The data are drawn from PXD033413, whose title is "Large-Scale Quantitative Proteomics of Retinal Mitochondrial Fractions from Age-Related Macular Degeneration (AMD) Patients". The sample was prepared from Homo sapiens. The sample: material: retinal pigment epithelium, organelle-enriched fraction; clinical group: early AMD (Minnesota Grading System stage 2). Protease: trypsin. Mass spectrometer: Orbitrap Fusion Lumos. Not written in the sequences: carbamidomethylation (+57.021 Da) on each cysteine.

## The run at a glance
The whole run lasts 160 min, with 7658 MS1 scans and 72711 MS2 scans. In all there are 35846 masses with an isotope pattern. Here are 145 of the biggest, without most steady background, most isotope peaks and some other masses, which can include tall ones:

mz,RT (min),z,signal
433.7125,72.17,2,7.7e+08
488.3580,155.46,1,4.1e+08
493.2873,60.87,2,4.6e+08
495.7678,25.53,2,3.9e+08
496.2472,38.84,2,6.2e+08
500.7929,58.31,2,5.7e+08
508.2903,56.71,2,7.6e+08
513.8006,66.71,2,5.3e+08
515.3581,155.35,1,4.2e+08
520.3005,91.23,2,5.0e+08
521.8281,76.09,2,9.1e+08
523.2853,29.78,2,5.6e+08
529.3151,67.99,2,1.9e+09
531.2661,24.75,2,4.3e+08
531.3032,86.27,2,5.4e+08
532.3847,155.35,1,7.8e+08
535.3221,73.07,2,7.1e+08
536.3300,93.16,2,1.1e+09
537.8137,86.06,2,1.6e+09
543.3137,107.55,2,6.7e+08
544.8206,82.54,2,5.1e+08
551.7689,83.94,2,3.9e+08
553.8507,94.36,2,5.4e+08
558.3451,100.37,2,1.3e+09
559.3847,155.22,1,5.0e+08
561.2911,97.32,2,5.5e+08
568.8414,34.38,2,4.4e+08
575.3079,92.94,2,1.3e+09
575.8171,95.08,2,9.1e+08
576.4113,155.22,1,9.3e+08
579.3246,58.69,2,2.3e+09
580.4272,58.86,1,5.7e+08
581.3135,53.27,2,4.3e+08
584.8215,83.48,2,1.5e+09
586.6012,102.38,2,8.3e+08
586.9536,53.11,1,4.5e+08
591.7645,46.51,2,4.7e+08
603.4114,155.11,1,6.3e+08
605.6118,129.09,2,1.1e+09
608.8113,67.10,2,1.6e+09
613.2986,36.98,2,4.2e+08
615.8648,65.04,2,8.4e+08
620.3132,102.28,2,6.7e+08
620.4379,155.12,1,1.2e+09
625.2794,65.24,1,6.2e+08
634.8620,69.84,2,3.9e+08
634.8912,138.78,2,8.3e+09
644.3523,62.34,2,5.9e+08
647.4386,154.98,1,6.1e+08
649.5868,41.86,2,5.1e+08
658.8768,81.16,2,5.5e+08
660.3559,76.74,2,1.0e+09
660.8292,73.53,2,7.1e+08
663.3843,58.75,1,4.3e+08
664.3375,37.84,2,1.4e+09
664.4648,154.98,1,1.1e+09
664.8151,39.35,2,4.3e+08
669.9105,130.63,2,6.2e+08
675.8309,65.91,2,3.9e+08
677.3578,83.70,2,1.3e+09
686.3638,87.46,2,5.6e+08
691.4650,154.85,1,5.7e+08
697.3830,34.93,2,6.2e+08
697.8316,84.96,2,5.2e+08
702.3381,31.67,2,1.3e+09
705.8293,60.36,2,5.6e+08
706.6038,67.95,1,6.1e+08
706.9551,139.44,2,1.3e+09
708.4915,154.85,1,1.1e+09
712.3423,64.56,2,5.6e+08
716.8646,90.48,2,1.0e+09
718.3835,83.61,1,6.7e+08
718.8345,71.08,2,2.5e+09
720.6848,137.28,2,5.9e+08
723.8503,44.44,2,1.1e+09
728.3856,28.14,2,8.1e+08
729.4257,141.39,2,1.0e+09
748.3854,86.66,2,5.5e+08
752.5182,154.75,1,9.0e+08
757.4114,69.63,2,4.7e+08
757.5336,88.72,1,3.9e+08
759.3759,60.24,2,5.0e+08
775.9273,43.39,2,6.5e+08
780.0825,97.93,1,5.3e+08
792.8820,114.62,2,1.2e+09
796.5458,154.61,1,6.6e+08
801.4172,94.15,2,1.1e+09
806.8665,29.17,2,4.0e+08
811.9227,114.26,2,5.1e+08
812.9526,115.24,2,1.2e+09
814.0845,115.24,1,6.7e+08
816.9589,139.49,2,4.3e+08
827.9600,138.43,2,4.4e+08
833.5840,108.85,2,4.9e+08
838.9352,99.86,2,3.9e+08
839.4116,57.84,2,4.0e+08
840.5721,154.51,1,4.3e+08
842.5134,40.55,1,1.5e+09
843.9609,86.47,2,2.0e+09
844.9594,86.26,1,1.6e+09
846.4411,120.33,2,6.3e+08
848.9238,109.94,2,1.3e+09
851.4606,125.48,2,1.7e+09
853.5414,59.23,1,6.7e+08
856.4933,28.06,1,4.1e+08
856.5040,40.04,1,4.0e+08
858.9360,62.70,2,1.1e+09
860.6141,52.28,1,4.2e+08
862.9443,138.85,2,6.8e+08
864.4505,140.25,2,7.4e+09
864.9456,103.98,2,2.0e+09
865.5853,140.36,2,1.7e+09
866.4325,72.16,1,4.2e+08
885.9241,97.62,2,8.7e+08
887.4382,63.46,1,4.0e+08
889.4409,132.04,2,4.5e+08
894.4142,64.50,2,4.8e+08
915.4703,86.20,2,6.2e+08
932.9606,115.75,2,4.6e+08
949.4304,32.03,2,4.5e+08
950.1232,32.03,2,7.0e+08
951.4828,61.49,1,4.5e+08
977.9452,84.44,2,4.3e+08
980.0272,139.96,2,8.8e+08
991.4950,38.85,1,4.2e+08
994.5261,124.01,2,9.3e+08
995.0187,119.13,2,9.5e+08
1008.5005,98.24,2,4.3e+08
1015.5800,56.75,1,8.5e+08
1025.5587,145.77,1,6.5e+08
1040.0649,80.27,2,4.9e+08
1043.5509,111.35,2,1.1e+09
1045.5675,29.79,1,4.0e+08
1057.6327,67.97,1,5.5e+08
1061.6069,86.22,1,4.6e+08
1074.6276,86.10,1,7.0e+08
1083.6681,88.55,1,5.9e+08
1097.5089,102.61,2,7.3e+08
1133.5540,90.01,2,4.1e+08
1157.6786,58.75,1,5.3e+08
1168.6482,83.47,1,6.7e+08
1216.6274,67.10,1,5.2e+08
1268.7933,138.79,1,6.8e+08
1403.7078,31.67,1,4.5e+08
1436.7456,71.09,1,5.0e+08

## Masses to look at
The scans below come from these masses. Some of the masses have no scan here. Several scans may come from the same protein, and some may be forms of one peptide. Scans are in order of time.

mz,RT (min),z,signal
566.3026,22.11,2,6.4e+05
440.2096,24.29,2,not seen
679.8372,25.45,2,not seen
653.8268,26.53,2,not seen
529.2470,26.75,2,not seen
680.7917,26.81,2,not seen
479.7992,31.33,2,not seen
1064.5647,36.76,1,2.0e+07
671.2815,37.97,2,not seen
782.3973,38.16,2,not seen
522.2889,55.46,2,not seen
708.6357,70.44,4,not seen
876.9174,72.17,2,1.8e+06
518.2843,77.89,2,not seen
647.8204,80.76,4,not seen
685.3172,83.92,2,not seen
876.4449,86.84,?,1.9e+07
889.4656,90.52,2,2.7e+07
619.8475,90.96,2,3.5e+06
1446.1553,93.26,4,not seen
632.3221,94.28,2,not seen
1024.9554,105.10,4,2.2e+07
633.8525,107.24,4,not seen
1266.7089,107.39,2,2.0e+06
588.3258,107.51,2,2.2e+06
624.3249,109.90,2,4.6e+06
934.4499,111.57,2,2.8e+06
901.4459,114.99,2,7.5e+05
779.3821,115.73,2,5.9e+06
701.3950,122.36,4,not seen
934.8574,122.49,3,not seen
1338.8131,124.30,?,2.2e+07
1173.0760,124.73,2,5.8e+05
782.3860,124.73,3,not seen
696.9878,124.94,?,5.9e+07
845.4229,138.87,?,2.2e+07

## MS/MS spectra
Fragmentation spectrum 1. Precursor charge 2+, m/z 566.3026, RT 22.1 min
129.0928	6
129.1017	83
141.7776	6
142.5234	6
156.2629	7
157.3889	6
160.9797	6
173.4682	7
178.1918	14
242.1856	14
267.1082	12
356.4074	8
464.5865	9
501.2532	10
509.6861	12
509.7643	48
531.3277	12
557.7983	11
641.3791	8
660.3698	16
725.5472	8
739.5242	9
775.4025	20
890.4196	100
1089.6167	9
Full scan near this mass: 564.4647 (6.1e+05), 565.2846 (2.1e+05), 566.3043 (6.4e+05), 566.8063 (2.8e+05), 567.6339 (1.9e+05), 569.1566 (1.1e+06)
What it could be:
#1 IKDDEIRDK (high, 99%)
Assignments: 531.3277: y(4); 660.3698: y(5); 775.4025: y(6); 890.4196: y(7); 509.7643: y(8)++; 242.1856: b(2); 129.1017: y(1)-H2O; 501.2532: y(8)-NH3++; 557.7983: precursor-NH3++

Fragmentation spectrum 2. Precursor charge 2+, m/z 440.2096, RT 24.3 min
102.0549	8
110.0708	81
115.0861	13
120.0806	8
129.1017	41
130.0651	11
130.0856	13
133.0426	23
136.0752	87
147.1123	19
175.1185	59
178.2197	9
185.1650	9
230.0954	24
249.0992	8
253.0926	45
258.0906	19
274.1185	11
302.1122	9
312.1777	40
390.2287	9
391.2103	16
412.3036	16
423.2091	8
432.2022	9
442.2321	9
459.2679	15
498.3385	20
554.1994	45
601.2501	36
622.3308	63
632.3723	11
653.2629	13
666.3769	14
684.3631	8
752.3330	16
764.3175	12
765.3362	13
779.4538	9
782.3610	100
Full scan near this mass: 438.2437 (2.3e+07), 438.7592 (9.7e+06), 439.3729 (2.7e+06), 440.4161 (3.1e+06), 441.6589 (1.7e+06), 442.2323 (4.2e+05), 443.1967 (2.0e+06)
What it could be:
#1 PCYNVAR (fairly high, 95%)
Assignments: 175.1185: y(1); 459.2679: y(4); 622.3308: y(5); 782.3610: y(6); 258.0906: b(2); 765.3362: y(6)-NH3; 230.0954: a(2); 133.0426: immonium C(cam); 136.0752: immonium Y

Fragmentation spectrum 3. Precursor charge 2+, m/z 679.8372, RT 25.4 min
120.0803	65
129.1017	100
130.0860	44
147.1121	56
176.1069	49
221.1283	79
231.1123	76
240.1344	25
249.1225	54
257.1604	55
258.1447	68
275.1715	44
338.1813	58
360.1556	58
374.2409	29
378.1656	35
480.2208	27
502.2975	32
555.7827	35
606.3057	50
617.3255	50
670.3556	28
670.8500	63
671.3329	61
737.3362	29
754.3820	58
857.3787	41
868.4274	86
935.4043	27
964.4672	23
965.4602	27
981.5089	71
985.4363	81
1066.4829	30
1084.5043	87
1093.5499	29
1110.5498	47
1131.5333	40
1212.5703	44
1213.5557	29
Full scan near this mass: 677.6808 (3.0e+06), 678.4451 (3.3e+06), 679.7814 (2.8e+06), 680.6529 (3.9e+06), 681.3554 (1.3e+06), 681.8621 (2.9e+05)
What it could be:
#1 FTELNHDQVQK (high, 99%)
Assignments: 147.1121: y(1); 275.1715: y(2); 374.2409: y(3); 502.2975: y(4); 617.3255: y(5); 754.3820: y(6); 868.4274: y(7); 981.5089: y(8); 1110.5498: y(9); 555.7827: y(9)++; 606.3057: y(10)++; 249.1225: b(2); 378.1656: b(3); 857.3787: b(7); 985.4363: b(8); 1084.5043: b(9); 1212.5703: b(10); 129.1017: y(1)-H2O; 130.0860: y(1)-NH3; 257.1604: y(2)-H2O; 258.1447: y(2)-NH3; 231.1123: b(2)-H2O; 360.1556: b(3)-H2O; 221.1283: a(2); 480.2208: int(LNHD); 120.0803: immonium F

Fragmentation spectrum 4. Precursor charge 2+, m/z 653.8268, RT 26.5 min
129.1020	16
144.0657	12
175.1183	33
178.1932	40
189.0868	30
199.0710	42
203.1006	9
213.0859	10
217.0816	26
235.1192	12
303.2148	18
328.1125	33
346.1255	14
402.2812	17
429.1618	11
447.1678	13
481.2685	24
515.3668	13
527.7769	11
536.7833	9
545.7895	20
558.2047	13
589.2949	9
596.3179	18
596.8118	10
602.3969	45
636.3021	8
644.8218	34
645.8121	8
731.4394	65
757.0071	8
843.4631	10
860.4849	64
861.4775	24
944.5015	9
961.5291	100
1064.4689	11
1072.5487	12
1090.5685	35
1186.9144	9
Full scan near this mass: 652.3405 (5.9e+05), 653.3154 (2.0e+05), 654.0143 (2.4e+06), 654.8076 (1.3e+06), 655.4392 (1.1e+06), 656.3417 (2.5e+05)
What it could be:
#1 N(deam)TETEESLVKR (high, 99%)
Assignments: 175.1183: y(1); 303.2148: y(2); 402.2812: y(3); 515.3668: y(4); 602.3969: y(5); 731.4394: y(6); 860.4849: y(7); 961.5291: y(8); 481.2685: y(8)++; 1090.5685: y(9); 545.7895: y(9)++; 596.3179: y(10)++; 217.0816: b(2); 346.1255: b(3); 447.1678: b(4); 843.4631: y(7)-NH3; 944.5015: y(8)-NH3; 1072.5487: y(9)-H2O; 536.7833: y(9)-H2O++; 199.0710: b(2)-H2O; 328.1125: b(3)-H2O; 429.1618: b(4)-H2O; 558.2047: b(5)-H2O; 189.0868: a(2); 644.8218: precursor-H2O++

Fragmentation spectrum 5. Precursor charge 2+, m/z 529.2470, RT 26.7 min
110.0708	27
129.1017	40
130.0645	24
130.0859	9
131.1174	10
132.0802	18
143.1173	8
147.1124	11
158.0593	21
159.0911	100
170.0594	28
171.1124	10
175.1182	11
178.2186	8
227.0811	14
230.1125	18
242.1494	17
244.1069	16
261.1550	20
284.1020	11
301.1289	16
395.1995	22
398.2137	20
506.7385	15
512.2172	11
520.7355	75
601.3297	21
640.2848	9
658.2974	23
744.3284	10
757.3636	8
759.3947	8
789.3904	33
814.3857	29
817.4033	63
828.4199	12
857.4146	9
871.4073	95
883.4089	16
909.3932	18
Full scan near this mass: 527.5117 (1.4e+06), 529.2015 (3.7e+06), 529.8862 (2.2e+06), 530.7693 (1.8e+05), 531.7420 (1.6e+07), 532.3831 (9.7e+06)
What it could be:
#1 WGGVEMHNK (high, 99%)
Assignments: 147.1124: y(1); 261.1550: y(2); 398.2137: y(3); 658.2974: y(5); 757.3636: y(6); 814.3857: y(7); 871.4073: y(8); 244.1069: b(2); 301.1289: b(3); 129.1017: y(1)-H2O; 130.0859: y(1)-NH3; 640.2848: y(5)-H2O; 520.7355: precursor-NH3++; 110.0708: immonium H; 159.0911: immonium W

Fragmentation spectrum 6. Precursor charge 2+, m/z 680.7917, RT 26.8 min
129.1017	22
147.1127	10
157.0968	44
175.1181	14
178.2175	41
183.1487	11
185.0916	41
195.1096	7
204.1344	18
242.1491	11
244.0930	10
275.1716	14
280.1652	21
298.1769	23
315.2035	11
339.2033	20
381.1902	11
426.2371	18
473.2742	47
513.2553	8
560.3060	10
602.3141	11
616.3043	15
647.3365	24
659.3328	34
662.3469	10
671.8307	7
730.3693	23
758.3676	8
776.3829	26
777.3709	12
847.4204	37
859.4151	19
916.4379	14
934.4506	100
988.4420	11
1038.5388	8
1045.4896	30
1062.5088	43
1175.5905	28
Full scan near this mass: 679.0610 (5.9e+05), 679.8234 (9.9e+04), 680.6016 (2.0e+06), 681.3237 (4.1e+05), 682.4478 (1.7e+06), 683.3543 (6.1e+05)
What it could be:
#1 AGDEEEAGPGLCR (fairly high, 90%)
Assignments: 175.1181: y(1); 602.3141: y(5); 659.3328: y(6); 730.3693: y(7); 859.4151: y(8); 988.4420: y(9); 244.0930: b(3)

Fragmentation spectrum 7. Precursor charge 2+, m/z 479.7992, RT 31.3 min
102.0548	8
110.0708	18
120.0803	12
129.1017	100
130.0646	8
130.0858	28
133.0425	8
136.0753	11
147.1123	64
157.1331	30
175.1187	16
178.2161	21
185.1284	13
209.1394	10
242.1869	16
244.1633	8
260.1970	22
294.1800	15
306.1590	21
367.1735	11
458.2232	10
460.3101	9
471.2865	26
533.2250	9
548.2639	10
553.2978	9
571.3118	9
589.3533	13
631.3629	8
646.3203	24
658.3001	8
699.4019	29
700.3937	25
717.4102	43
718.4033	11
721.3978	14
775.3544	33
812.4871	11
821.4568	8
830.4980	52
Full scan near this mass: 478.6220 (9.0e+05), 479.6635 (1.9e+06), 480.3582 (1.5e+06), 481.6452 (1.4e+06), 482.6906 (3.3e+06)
What it could be:
#1 KLLESQIK (low, 60%)
Assignments: 147.1123: y(1); 260.1970: y(2); 717.4102: y(6); 830.4980: y(7); 242.1869: b(2); 699.4019: b(6); 812.4871: b(7); 129.1017: y(1)-H2O; 130.0858: y(1)-NH3; 700.3937: y(6)-NH3; 471.2865: precursor-NH3++; 458.2232: int(LESQ); 102.0548: immonium E

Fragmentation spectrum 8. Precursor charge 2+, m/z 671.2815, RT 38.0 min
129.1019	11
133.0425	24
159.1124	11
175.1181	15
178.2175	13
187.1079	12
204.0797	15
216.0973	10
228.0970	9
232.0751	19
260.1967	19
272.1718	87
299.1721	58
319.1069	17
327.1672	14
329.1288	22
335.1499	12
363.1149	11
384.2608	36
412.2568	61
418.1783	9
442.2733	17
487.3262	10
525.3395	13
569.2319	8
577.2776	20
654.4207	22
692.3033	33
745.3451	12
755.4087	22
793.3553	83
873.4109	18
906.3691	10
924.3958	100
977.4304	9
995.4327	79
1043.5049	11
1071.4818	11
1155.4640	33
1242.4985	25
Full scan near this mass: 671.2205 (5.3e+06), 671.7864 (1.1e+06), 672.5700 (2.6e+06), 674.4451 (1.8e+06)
What it could be:
#1 VSCAMTDEICR (high, 99%)
Assignments: 175.1181: y(1); 335.1499: y(2); 577.2776: y(4); 692.3033: y(5); 793.3553: y(6); 924.3958: y(7); 995.4327: y(8); 1155.4640: y(9); 1242.4985: y(10); 187.1079: b(2); 418.1783: b(4); 977.4304: y(8)-H2O; 569.2319: y(9)-H2O++; 329.1288: b(3)-H2O; 159.1124: a(2); 204.0797: int(CA-CO); 232.0751: int(CA); 319.1069: int(SCA); 363.1149: int(CAM); 133.0425: immonium C(cam)

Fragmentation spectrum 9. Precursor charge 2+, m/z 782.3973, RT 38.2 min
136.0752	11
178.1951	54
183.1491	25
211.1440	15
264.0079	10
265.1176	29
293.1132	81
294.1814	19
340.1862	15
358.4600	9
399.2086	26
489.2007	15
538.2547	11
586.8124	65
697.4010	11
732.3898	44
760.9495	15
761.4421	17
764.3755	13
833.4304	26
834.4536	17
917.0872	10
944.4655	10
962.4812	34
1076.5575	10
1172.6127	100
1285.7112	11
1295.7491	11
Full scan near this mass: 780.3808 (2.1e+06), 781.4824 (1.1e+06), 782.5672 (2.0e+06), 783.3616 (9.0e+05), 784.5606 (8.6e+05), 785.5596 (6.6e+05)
What it could be:
#1 YEVPLETPHVHSR (high, 99%)
Assignments: 399.2086: y(3); 732.3898: y(6); 833.4304: y(7); 962.4812: y(8); 1172.6127: y(10); 586.8124: y(10)++; 293.1132: b(2); 944.4655: y(8)-H2O; 265.1176: a(2); 183.1491: int(PL-CO); 211.1440: int(PL); 340.1862: int(PLE); 136.0752: immonium Y

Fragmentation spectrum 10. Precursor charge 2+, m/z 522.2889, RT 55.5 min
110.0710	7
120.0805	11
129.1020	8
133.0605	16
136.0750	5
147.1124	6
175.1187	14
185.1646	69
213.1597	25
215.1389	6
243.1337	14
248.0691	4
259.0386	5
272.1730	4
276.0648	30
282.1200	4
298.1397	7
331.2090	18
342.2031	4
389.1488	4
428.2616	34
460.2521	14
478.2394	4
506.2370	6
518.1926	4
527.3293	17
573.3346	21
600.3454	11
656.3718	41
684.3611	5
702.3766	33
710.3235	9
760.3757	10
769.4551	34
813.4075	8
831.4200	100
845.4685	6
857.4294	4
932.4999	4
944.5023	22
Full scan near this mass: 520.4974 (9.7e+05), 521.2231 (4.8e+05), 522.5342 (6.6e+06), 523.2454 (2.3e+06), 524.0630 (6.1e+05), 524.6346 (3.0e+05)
What it could be:
#1 VLEELEGVR (high, 99%)
Assignments: 175.1187: y(1); 331.2090: y(3); 460.2521: y(4); 573.3346: y(5); 702.3766: y(6); 831.4200: y(7); 944.5023: y(8); 213.1597: b(2); 342.2031: b(3); 684.3611: y(6)-H2O; 813.4075: y(7)-H2O; 185.1646: a(2); 215.1389: int(LE-CO); 243.1337: int(LE)
Likely interfering peptide: DCIEVPGVR/2 at m/z 522.76, with 276.0648: b(2); 389.1488: b(3); 428.2616: y(4); 518.1926: b(4); 527.3293: y(5); 656.3718: y(6); 769.4551: y(7)

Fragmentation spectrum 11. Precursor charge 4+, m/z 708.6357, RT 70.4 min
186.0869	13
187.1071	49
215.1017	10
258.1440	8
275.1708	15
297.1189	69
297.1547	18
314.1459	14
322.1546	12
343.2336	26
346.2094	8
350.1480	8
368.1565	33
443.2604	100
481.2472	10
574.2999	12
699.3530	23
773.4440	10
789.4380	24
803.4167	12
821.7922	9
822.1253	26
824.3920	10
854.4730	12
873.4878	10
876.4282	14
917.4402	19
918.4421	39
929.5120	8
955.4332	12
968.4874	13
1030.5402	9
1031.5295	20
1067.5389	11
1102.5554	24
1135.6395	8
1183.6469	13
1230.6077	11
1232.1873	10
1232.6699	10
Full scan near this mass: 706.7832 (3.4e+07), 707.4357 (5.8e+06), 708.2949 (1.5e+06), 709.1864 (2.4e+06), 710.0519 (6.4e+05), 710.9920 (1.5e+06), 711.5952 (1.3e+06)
What it could be:
#1 DVGPPPPVSKPSEPRPSPEPQISIPVK (low, 45%)
Assignments: 343.2336: y(3); 929.5120: y(17)++; 1183.6469: y(22)++; 789.4380: y(22)+++; 1232.1873: y(23)++; 821.7922: y(23)+++; 215.1017: b(2); 187.1071: a(2)

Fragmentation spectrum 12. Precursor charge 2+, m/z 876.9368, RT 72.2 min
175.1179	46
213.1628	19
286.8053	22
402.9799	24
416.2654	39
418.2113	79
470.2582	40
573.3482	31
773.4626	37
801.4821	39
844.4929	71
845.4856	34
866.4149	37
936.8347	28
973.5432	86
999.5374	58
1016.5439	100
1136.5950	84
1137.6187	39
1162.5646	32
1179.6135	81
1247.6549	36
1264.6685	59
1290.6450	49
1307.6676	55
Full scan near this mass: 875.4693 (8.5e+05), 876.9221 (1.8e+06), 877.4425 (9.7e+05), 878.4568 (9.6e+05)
What it could be:
#1 MGSGIQYGDASLR(cit)QLR (fairly high, 90%)
Assignments: 175.1179: y(1); 416.2654: y(3); 573.3482: y(4); 773.4626: y(6); 844.4929: y(7); 1016.5439: y(9); 1179.6135: y(10); 1307.6676: y(11); 999.5374: y(9)-NH3; 1162.5646: y(10)-NH3; 1290.6450: y(11)-NH3

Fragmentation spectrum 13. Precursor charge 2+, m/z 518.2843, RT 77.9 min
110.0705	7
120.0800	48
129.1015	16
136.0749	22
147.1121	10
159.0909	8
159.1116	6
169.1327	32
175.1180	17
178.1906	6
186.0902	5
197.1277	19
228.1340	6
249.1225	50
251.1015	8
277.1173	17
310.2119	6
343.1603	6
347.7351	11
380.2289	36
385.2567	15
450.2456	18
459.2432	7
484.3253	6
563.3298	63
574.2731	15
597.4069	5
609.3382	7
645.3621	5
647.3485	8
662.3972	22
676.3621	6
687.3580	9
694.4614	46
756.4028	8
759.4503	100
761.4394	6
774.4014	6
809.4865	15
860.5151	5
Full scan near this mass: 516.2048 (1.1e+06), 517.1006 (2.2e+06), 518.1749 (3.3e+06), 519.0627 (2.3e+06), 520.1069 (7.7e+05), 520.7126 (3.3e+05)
What it could be:
#1 FEPVLFQR (high, 99%)
Assignments: 175.1180: y(1); 450.2456: y(3); 563.3298: y(4); 662.3972: y(5); 759.4503: y(6); 380.2289: y(6)++; 277.1173: b(2); 249.1225: a(2); 169.1327: int(PV-CO); 197.1277: int(PV); 310.2119: int(PVL); 120.0800: immonium F

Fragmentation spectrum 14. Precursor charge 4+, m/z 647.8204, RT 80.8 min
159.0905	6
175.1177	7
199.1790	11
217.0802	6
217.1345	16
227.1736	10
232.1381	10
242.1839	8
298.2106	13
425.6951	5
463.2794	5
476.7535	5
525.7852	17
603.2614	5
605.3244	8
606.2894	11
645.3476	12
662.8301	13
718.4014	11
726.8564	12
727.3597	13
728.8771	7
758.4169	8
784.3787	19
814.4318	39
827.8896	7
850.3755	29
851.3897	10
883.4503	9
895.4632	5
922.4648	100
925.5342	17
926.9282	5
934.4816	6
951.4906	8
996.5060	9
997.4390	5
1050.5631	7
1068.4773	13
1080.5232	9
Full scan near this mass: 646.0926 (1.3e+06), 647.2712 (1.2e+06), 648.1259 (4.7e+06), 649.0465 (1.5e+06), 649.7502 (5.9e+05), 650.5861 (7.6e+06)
What it could be:
#1 KSFELLSESDGALMEHPEVSQVR (high, 99%)
Assignments: 175.1177: y(1); 814.4318: y(7); 951.4906: y(8); 1080.5232: y(9); 606.2894: y(10)++; 662.8301: y(11)++; 726.8564: y(13)++; 784.3787: y(14)++; 827.8896: y(15)++; 605.3244: b(5); 718.4014: b(6); 934.4816: b(8); 926.9282: y(17)-H2O++; 727.3597: y(13)++ iso1

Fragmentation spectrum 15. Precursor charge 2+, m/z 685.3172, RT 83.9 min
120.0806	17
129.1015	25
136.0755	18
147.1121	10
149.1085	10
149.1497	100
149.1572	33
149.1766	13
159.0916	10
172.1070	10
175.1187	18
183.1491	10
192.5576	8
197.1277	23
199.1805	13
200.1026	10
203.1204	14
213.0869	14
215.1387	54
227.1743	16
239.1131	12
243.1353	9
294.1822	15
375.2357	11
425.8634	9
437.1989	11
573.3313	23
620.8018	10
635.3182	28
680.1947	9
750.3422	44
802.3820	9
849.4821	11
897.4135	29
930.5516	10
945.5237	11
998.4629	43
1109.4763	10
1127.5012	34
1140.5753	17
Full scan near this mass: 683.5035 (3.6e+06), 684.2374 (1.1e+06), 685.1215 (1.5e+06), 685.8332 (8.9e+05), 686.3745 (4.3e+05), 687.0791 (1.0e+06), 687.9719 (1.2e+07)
What it could be:
#1 EIETFDMESLR (high, 99%)
Assignments: 175.1187: y(1); 375.2357: y(3); 635.3182: y(5); 750.3422: y(6); 897.4135: y(7); 998.4629: y(8); 1127.5012: y(9); 620.8018: y(10)++; 243.1353: b(2); 215.1387: a(2); 120.0806: immonium F

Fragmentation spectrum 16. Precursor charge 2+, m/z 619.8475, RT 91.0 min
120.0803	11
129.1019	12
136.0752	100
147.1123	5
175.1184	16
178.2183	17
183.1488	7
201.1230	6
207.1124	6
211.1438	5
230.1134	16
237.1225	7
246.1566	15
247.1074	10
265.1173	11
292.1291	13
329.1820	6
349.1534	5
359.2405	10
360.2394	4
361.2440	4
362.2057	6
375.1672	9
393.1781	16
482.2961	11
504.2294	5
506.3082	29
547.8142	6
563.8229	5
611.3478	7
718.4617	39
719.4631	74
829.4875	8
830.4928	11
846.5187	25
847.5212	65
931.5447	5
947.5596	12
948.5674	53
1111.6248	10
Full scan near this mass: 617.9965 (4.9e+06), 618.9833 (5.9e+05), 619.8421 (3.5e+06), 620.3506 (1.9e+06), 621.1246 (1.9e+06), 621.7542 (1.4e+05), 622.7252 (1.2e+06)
What it could be:
#1 GAYTQVIFLAR (high, 99%)
Assignments: 175.1184: y(1); 246.1566: y(2); 359.2405: y(3); 506.3082: y(4); 718.4617: y(6); 846.5187: y(7); 947.5596: y(8); 292.1291: b(3); 393.1781: b(4); 829.4875: y(7)-NH3; 375.1672: b(4)-H2O; 230.1134: int(TQ); 237.1225: int(YT-CO); 247.1074: int(YT-H2O); 265.1173: int(YT); 329.1820: int(TQV); 120.0803: immonium F; 136.0752: immonium Y

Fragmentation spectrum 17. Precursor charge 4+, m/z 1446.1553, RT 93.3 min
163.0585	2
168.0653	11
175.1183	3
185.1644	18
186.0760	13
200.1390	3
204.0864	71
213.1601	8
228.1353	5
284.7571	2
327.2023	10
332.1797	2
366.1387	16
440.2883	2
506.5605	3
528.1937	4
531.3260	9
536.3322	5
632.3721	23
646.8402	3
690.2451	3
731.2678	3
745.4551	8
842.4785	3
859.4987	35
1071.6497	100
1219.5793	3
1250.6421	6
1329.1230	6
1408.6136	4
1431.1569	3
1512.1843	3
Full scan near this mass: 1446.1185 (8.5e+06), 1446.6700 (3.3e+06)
What it could be: unassigned

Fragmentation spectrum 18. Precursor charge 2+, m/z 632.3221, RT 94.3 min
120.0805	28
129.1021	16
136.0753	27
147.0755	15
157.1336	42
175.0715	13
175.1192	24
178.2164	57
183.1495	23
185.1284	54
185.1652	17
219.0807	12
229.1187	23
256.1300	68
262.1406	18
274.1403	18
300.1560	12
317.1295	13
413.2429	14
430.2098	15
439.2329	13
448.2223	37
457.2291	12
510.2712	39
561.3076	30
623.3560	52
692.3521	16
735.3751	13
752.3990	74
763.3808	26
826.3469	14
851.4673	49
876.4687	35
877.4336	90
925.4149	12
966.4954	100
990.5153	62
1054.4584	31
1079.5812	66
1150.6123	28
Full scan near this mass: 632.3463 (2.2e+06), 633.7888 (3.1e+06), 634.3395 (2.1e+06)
What it could be:
#1 SSVINAMLWDK (high, 99%)
Assignments: 262.1406: y(2); 448.2223: y(3); 561.3076: y(4); 692.3521: y(5); 763.3808: y(6); 877.4336: y(7); 990.5153: y(8); 175.0715: b(2); 274.1403: b(3); 129.1021: y(1)-H2O; 430.2098: y(3)-H2O; 256.1300: b(3)-H2O; 147.0755: a(2); 317.1295: int(NAM)

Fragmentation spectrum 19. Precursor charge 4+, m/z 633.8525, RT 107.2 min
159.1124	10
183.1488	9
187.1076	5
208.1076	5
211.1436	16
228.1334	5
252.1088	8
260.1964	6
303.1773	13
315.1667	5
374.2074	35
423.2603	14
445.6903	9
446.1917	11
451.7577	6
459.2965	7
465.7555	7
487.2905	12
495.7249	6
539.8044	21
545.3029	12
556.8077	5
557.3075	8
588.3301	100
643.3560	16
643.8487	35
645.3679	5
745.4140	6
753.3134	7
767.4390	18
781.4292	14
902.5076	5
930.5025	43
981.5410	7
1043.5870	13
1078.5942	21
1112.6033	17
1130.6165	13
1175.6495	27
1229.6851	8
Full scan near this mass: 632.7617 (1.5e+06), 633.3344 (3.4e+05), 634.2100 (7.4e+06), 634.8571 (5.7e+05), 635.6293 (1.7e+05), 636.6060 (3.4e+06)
What it could be:
#1 ATDLRPIYISVQPPSLHVLEQR (high, 99%)
Assignments: 303.1773: y(2); 545.3029: y(4); 781.4292: y(6); 981.5410: y(8); 1078.5942: y(9); 539.8044: y(9)++; 1175.6495: y(10); 588.3301: y(10)++; 745.4140: y(13)++; 557.3075: b(5); 767.4390: b(7); 930.5025: b(8); 465.7555: b(8)++; 1043.5870: b(9); 1130.6165: b(10); 1229.6851: b(11); 643.3560: y(11)-H2O++; 643.8487: y(11)-NH3++; 1112.6033: b(10)-H2O; 556.8077: b(10)-H2O++; 902.5076: a(8); 159.1124: int(SV-CO); 183.1488: int(PI-CO); 187.1076: int(SV); 211.1436: int(PI); 228.1334: int(VQ); 315.1667: int(SVQ); 374.2074: int(PIY); 487.2905: int(PIYI)

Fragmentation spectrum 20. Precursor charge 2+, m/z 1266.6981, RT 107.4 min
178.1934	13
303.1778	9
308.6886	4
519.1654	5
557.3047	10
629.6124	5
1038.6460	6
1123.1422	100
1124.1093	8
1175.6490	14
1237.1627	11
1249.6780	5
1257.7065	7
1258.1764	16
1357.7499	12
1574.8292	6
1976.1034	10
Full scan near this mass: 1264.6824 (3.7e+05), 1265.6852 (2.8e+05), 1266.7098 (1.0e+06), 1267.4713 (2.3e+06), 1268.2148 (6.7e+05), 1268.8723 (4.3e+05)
Same neutral mass as scan 19, in a different charge state and at about the same time. The peaks in common include scan 19's b(5), y(2) and y(10).
What it could be:
#1 ATDLRPIYISVQPPSLHVLEQR (low, 60%)
Assignments: 303.1778: y(2); 1175.6490: y(10); 1976.1034: y(17); 1123.1422: y(19)++; 557.3047: b(5); 1357.7499: b(12); 1257.7065: precursor-H2O++; 1258.1764: precursor-NH3++

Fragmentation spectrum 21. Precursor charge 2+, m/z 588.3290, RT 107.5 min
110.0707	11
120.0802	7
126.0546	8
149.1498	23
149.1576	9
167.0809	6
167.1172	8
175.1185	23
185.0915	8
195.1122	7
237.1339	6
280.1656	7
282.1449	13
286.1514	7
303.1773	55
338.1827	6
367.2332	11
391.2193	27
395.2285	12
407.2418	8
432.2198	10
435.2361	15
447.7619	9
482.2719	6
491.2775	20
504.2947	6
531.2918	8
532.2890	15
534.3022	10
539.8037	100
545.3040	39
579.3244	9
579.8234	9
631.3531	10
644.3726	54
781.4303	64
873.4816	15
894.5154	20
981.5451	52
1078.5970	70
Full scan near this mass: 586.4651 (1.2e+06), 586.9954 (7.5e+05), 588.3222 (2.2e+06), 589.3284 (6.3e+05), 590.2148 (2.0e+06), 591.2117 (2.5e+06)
Compared with scan 19, the neutral mass is about 1356.74 Da lighter. Recurring here: that scan's y(2), y(4), y(6), y(8), y(9) and y(9)++.
What it could be:
#1 PPSLHVLEQR (high, 99%)
Assignments: 175.1185: y(1); 303.1773: y(2); 432.2198: y(3); 545.3040: y(4); 644.3726: y(5); 781.4303: y(6); 391.2193: y(6)++; 894.5154: y(7); 447.7619: y(7)++; 981.5451: y(8); 491.2775: y(8)++; 1078.5970: y(9); 539.8037: y(9)++; 195.1122: b(2); 282.1449: b(3); 395.2285: b(4); 532.2890: b(5); 631.3531: b(6); 873.4816: b(8); 286.1514: y(2)-NH3; 482.2719: y(8)-H2O++; 531.2918: y(9)-NH3++; 167.1172: a(2); 367.2332: a(4); 504.2947: a(5); 579.3244: precursor-H2O++; 167.0809: int(PS-H2O); 185.0915: int(PS); 237.1339: int(HV); 338.1827: int(SLH); 435.2361: int(PSLH); 534.3022: int(PSLHV); 110.0707: immonium H; 579.8234: precursor-H2O++ iso1

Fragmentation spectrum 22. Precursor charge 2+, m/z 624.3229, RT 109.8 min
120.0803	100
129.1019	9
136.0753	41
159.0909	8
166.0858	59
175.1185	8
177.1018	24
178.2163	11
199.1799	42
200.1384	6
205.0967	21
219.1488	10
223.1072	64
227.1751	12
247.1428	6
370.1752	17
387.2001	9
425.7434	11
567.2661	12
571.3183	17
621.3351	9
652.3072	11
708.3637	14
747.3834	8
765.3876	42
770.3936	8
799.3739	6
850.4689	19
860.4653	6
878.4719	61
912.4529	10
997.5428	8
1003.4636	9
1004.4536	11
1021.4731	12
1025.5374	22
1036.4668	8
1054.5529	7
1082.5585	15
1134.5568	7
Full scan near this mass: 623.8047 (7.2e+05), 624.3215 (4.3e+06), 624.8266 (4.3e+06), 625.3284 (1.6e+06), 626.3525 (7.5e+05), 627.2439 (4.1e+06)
What it could be:
#1 LLQEHSGIFGF (high, 99%)
Assignments: 166.0858: y(1); 223.1072: y(2); 370.1752: y(3); 1021.4731: y(9); 1134.5568: y(10); 227.1751: b(2); 621.3351: b(5); 708.3637: b(6); 765.3876: b(7); 878.4719: b(8); 1025.5374: b(9); 1082.5585: b(10); 205.0967: y(2)-H2O; 1003.4636: y(9)-H2O; 1004.4536: y(9)-NH3; 747.3834: b(7)-H2O; 860.4653: b(8)-H2O; 199.1799: a(2); 997.5428: a(9); 120.0803: immonium F

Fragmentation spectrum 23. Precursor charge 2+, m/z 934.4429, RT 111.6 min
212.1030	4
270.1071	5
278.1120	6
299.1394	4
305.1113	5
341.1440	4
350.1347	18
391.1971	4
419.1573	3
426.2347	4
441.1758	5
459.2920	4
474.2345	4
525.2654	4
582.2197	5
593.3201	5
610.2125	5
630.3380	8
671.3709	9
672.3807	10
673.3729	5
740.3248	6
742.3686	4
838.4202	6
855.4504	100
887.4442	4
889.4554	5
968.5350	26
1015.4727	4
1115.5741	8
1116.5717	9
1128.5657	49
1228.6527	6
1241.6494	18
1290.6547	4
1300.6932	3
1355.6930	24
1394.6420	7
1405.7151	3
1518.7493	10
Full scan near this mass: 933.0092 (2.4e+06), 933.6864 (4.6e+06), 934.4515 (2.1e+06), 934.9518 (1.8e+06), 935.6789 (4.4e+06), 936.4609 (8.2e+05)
What it could be:
#1 DAYYNLCLPQRPNMI (high, 99%)
Assignments: 474.2345: y(4); 630.3380: y(5); 855.4504: y(7); 968.5350: y(8); 1128.5657: y(9); 1241.6494: y(10); 1355.6930: y(11); 1518.7493: y(12); 350.1347: b(3); 740.3248: b(6); 1394.6420: b(11); 838.4202: y(7)-NH3; 610.2125: b(5)-NH3; 212.1030: int(PN); 278.1120: int(YN); 391.1971: int(YNL); 441.1758: int(YYN)

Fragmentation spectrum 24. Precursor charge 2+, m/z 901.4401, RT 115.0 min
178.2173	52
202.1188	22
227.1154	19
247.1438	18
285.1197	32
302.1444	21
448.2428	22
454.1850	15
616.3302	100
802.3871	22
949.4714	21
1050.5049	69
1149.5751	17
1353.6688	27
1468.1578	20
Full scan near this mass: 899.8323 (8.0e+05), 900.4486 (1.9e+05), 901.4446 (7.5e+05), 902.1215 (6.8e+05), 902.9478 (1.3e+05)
What it could be:
#1 SRGFGFVTFADPASVDK with an M+1 precursor (fairly high, 90%)
Assignments: 448.2428: y(4); 616.3302: y(6); 802.3871: y(8); 949.4714: y(9); 1050.5049: y(10); 1149.5751: y(11); 1353.6688: b(13); 227.1154: b(2)-NH3; 247.1438: int(FV)

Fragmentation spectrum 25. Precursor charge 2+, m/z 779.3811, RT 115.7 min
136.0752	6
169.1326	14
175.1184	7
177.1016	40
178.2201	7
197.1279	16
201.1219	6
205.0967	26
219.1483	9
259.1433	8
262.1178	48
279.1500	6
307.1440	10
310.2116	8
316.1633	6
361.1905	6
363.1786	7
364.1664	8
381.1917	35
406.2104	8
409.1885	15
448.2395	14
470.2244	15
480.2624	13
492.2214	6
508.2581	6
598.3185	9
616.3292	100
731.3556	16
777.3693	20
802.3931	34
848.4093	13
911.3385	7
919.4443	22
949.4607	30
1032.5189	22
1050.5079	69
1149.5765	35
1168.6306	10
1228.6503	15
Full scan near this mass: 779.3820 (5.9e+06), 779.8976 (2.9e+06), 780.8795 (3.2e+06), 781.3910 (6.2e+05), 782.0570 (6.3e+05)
What it could be:
#1 GFGFVTFADPASVDK (high, 99%)
Assignments: 448.2395: y(4); 616.3292: y(6); 731.3556: y(7); 802.3931: y(8); 949.4607: y(9); 1050.5079: y(10); 1149.5765: y(11); 205.0967: b(2); 262.1178: b(3); 409.1885: b(4); 508.2581: b(5); 598.3185: y(6)-H2O; 177.1016: a(2); 381.1917: a(4); 480.2624: a(5); 201.1219: int(VT); 470.2244: int(PASVD)

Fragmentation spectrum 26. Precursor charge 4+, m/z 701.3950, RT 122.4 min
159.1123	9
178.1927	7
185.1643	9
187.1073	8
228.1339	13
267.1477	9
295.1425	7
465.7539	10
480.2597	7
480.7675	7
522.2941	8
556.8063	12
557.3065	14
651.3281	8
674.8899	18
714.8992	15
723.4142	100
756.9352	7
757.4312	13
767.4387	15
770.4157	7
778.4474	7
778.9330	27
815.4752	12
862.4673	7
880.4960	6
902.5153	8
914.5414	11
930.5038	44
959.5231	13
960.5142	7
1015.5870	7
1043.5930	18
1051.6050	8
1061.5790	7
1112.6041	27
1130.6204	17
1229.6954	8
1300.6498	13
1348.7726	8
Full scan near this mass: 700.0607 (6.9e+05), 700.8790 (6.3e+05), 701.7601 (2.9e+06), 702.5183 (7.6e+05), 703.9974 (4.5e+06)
Against scan 19, the neutral mass is about 270.17 Da heavier. The peaks in common include that scan's b(5), b(7), b(8), b(8)++, b(9), b(10) and b(11). Shifted by that mass, divided by the ion's charge: scan 19's y(4) to 815.4752 (y(6) here), y(6) to 1051.6050 (y(8) here), y(9) to 1348.7726 (y(11) here), y(9)++ to 674.8899 (y(11)++ here), y(10)++ to 723.4142 (y(12)++ here).
What it could be:
#1 ATDLRPIYISVQPPSLHVLEQR(cit)LR (medium, 65%)
#2 ATDLRPIYISVQPPSLHVLEQRLR(cit) (very low, 20%)
Assignments, assuming the first: 815.4752: y(6); 914.5414: y(7); 1051.6050: y(8); 1348.7726: y(11); 674.8899: y(11)++; 723.4142: y(12)++; 880.4960: y(15)++; 557.3065: b(5); 767.4387: b(7); 930.5038: b(8); 465.7539: b(8)++; 1043.5930: b(9); 522.2941: b(9)++; 1130.6204: b(10); 1229.6954: b(11); 714.8992: y(12)-NH3++; 778.4474: y(13)-H2O++; 778.9330: y(13)-NH3++; 1112.6041: b(10)-H2O; 556.8063: b(10)-H2O++; 902.5153: a(8); 159.1123: int(SV-CO); 187.1073: int(SV); 228.1339: int(VQ)

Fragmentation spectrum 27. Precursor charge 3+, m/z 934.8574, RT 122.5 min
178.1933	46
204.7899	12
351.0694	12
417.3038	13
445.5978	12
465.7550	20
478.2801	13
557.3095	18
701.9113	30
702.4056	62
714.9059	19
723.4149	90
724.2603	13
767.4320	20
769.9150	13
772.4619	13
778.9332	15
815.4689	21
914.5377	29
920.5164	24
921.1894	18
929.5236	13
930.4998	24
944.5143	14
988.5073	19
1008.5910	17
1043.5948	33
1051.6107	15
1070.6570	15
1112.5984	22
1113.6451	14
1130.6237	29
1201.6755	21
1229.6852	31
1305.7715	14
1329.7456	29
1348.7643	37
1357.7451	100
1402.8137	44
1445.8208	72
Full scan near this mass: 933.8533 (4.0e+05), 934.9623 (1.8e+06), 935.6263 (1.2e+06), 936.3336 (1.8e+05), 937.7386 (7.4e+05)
Against scan 19, the neutral mass is about 270.17 Da heavier. Shared peaks include scan 19's b(5), b(7), b(8), b(8)++, b(9), b(10) and b(11). Shifted by that mass, divided by the ion's charge: that scan's y(4) to 815.4689 (y(6) here), y(6) to 1051.6107 (y(8) here), y(9) to 1348.7643 (y(11) here), y(10) to 1445.8208 (y(12) here), y(10)++ to 723.4149 (y(12)++ here).
What it could be:
#1 ATDLRPIYISVQPPSLHVLEQR(cit)LR (fairly high, 95%)
#2 ATDLRPIYISVQPPSLHVLEQRLR(cit) (very low, 5%)
Assignments, assuming the first: 815.4689: y(6); 914.5377: y(7); 1051.6107: y(8); 1348.7643: y(11); 1445.8208: y(12); 723.4149: y(12)++; 1201.6755: y(20)++; 557.3095: b(5); 767.4320: b(7); 930.4998: b(8); 465.7550: b(8)++; 1043.5948: b(9); 1130.6237: b(10); 1229.6852: b(11); 1357.7451: b(12); 714.9059: y(12)-NH3++; 778.9332: y(13)-NH3++; 1112.5984: b(10)-H2O; 1329.7456: a(12)

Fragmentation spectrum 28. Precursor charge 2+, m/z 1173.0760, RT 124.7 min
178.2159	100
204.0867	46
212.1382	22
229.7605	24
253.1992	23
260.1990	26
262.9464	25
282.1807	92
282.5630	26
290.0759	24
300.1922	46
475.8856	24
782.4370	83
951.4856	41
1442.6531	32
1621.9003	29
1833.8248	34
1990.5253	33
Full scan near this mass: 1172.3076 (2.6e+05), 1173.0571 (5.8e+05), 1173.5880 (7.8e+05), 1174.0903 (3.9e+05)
What it could be:
#1 LSVLVDEFCSEFHPNPDVLK (fairly high, 90%)
Assignments: 260.1990: y(2); 782.4370: y(7); 1442.6531: y(12); 1833.8248: y(15); 300.1922: b(3); 282.1807: b(3)-H2O

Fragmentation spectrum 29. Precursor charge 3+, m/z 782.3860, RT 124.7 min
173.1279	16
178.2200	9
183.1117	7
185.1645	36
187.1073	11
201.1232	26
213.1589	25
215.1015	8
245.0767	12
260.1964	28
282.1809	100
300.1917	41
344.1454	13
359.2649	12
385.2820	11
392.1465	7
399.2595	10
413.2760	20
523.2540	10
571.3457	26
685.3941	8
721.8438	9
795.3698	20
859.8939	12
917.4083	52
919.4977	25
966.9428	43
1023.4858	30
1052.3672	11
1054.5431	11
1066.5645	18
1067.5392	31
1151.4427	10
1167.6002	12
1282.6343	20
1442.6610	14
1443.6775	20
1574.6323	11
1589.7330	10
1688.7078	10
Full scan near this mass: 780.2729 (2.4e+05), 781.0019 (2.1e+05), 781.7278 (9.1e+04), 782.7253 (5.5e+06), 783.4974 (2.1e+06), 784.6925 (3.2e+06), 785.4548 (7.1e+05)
Same neutral mass as scan 28, in a different charge state and at about the same time. Recurring here: scan 28's b(3), y(2) and y(12).
What it could be:
#1 LSVLVDEFCSEFHPNPDVLK (high, 99%)
Assignments: 260.1964: y(2); 359.2649: y(3); 571.3457: y(5); 685.3941: y(6); 919.4977: y(8); 1066.5645: y(9); 1282.6343: y(11); 1442.6610: y(12); 721.8438: y(12)++; 1589.7330: y(13); 795.3698: y(13)++; 859.8939: y(14)++; 917.4083: y(15)++; 966.9428: y(16)++; 1023.4858: y(17)++; 201.1232: b(2); 300.1917: b(3); 413.2760: b(4); 183.1117: b(2)-H2O; 282.1809: b(3)-H2O; 173.1279: a(2); 385.2820: a(4); 185.1645: int(VL-CO); 187.1073: int(SV); 213.1589: int(VL); 215.1015: int(VD); 245.0767: int(DE); 344.1454: int(VDE); 392.1465: int(DEF); 399.2595: int(SVLV); 523.2540: int(PNPDV)

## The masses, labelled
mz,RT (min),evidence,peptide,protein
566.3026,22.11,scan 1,IKDDEIRDK,TMEM63B
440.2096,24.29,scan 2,PCYNVAR,TMEM63B
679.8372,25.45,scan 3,FTELNHDQVQK,HK2
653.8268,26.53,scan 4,N(deam)TETEESLVKR,GUK1
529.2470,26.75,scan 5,WGGVEMHNK,HK2
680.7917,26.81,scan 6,AGDEEEAGPGLCR,KCNJ14
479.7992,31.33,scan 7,KLLESQIK (uncertain),-
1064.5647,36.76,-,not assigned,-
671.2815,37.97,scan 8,VSCAMTDEICR,MFN1
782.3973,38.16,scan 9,YEVPLETPHVHSR,GAA
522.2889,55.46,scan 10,VLEELEGVR,PI4KA
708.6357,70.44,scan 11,DVGPPPPVSKPSEPRPSPEPQISIPVK (only a guess),"PDHX, if the peptide is right"
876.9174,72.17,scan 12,MGSGIQYGDASLR(cit)QLR,RAB4B
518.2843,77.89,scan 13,FEPVLFQR,KCNJ14
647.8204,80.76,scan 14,KSFELLSESDGALMEHPEVSQVR,BEST1
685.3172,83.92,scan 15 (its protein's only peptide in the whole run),EIETFDMESLR,TAOK3 (rests on one peptide)
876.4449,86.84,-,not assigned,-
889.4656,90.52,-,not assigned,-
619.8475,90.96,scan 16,GAYTQVIFLAR,GAA
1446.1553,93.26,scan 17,not assigned,-
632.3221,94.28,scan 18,SSVINAMLWDK,MFN1
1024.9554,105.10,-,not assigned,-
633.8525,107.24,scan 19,ATDLRPIYISVQPPSLHVLEQR,GUK1
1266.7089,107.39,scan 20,ATDLRPIYISVQPPSLHVLEQR (uncertain),"GUK1, if the peptide is right"
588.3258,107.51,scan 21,PPSLHVLEQR,GUK1
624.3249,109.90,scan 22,LLQEHSGIFGF,GUK1
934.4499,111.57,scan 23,DAYYNLCLPQRPNMI,UFSP2
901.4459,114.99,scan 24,SRGFGFVTFADPASVDK with an M+1 precursor,MSI2
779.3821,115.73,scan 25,GFGFVTFADPASVDK,MSI2
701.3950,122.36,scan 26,ATDLRPIYISVQPPSLHVLEQR(cit)LR (site uncertain),GUK1
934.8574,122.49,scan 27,ATDLRPIYISVQPPSLHVLEQR(cit)LR (site uncertain),GUK1
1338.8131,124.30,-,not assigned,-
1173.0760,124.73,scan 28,LSVLVDEFCSEFHPNPDVLK,MFN1
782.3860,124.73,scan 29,LSVLVDEFCSEFHPNPDVLK,MFN1
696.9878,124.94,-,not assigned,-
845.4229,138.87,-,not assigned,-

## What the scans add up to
- Scans 1 and 2: 2 peptides of Mechanosensitive cation channel TMEM63B (TMEM63B, Q5T3F8). These scans cover residues 135-143 and 274-280 of its 832 residues.
- Scans 3 and 5: 2 peptides of Hexokinase-2 (HK2, P52789). These scans cover residues 11-21 and 550-558 of its 917 residues.
- Scans 4, 19, 21, 22, 26 and 27: 5 peptides of Guanylate kinase (GUK1, Q16774). These scans cover residues 24-34, 112-135 and 138-148 of its 197 residues. Scan 20 may belong here too.
- Scans 6 and 13: 2 peptides of ATP-sensitive inward rectifier potassium channel 14 (KCNJ14, Q9UNX9). These scans cover residues 21-33 and 331-338 of its 436 residues.
- Scans 8, 18, 28 and 29: 3 peptides of Mitofusin-1 (MFN1, Q8IWA4). These scans cover residues 89-99 and 409-439 of its 741 residues.
- Scans 9 and 16: 2 peptides of Lysosomal alpha-glucosidase (GAA, P10253). These scans cover residues 191-203 and 871-881 of its 952 residues.
- Scans 24 and 25: 2 peptides of RNA-binding protein Musashi homolog 2 (MSI2, Q96DH6). These scans cover residues 61-77 of its 328 residues.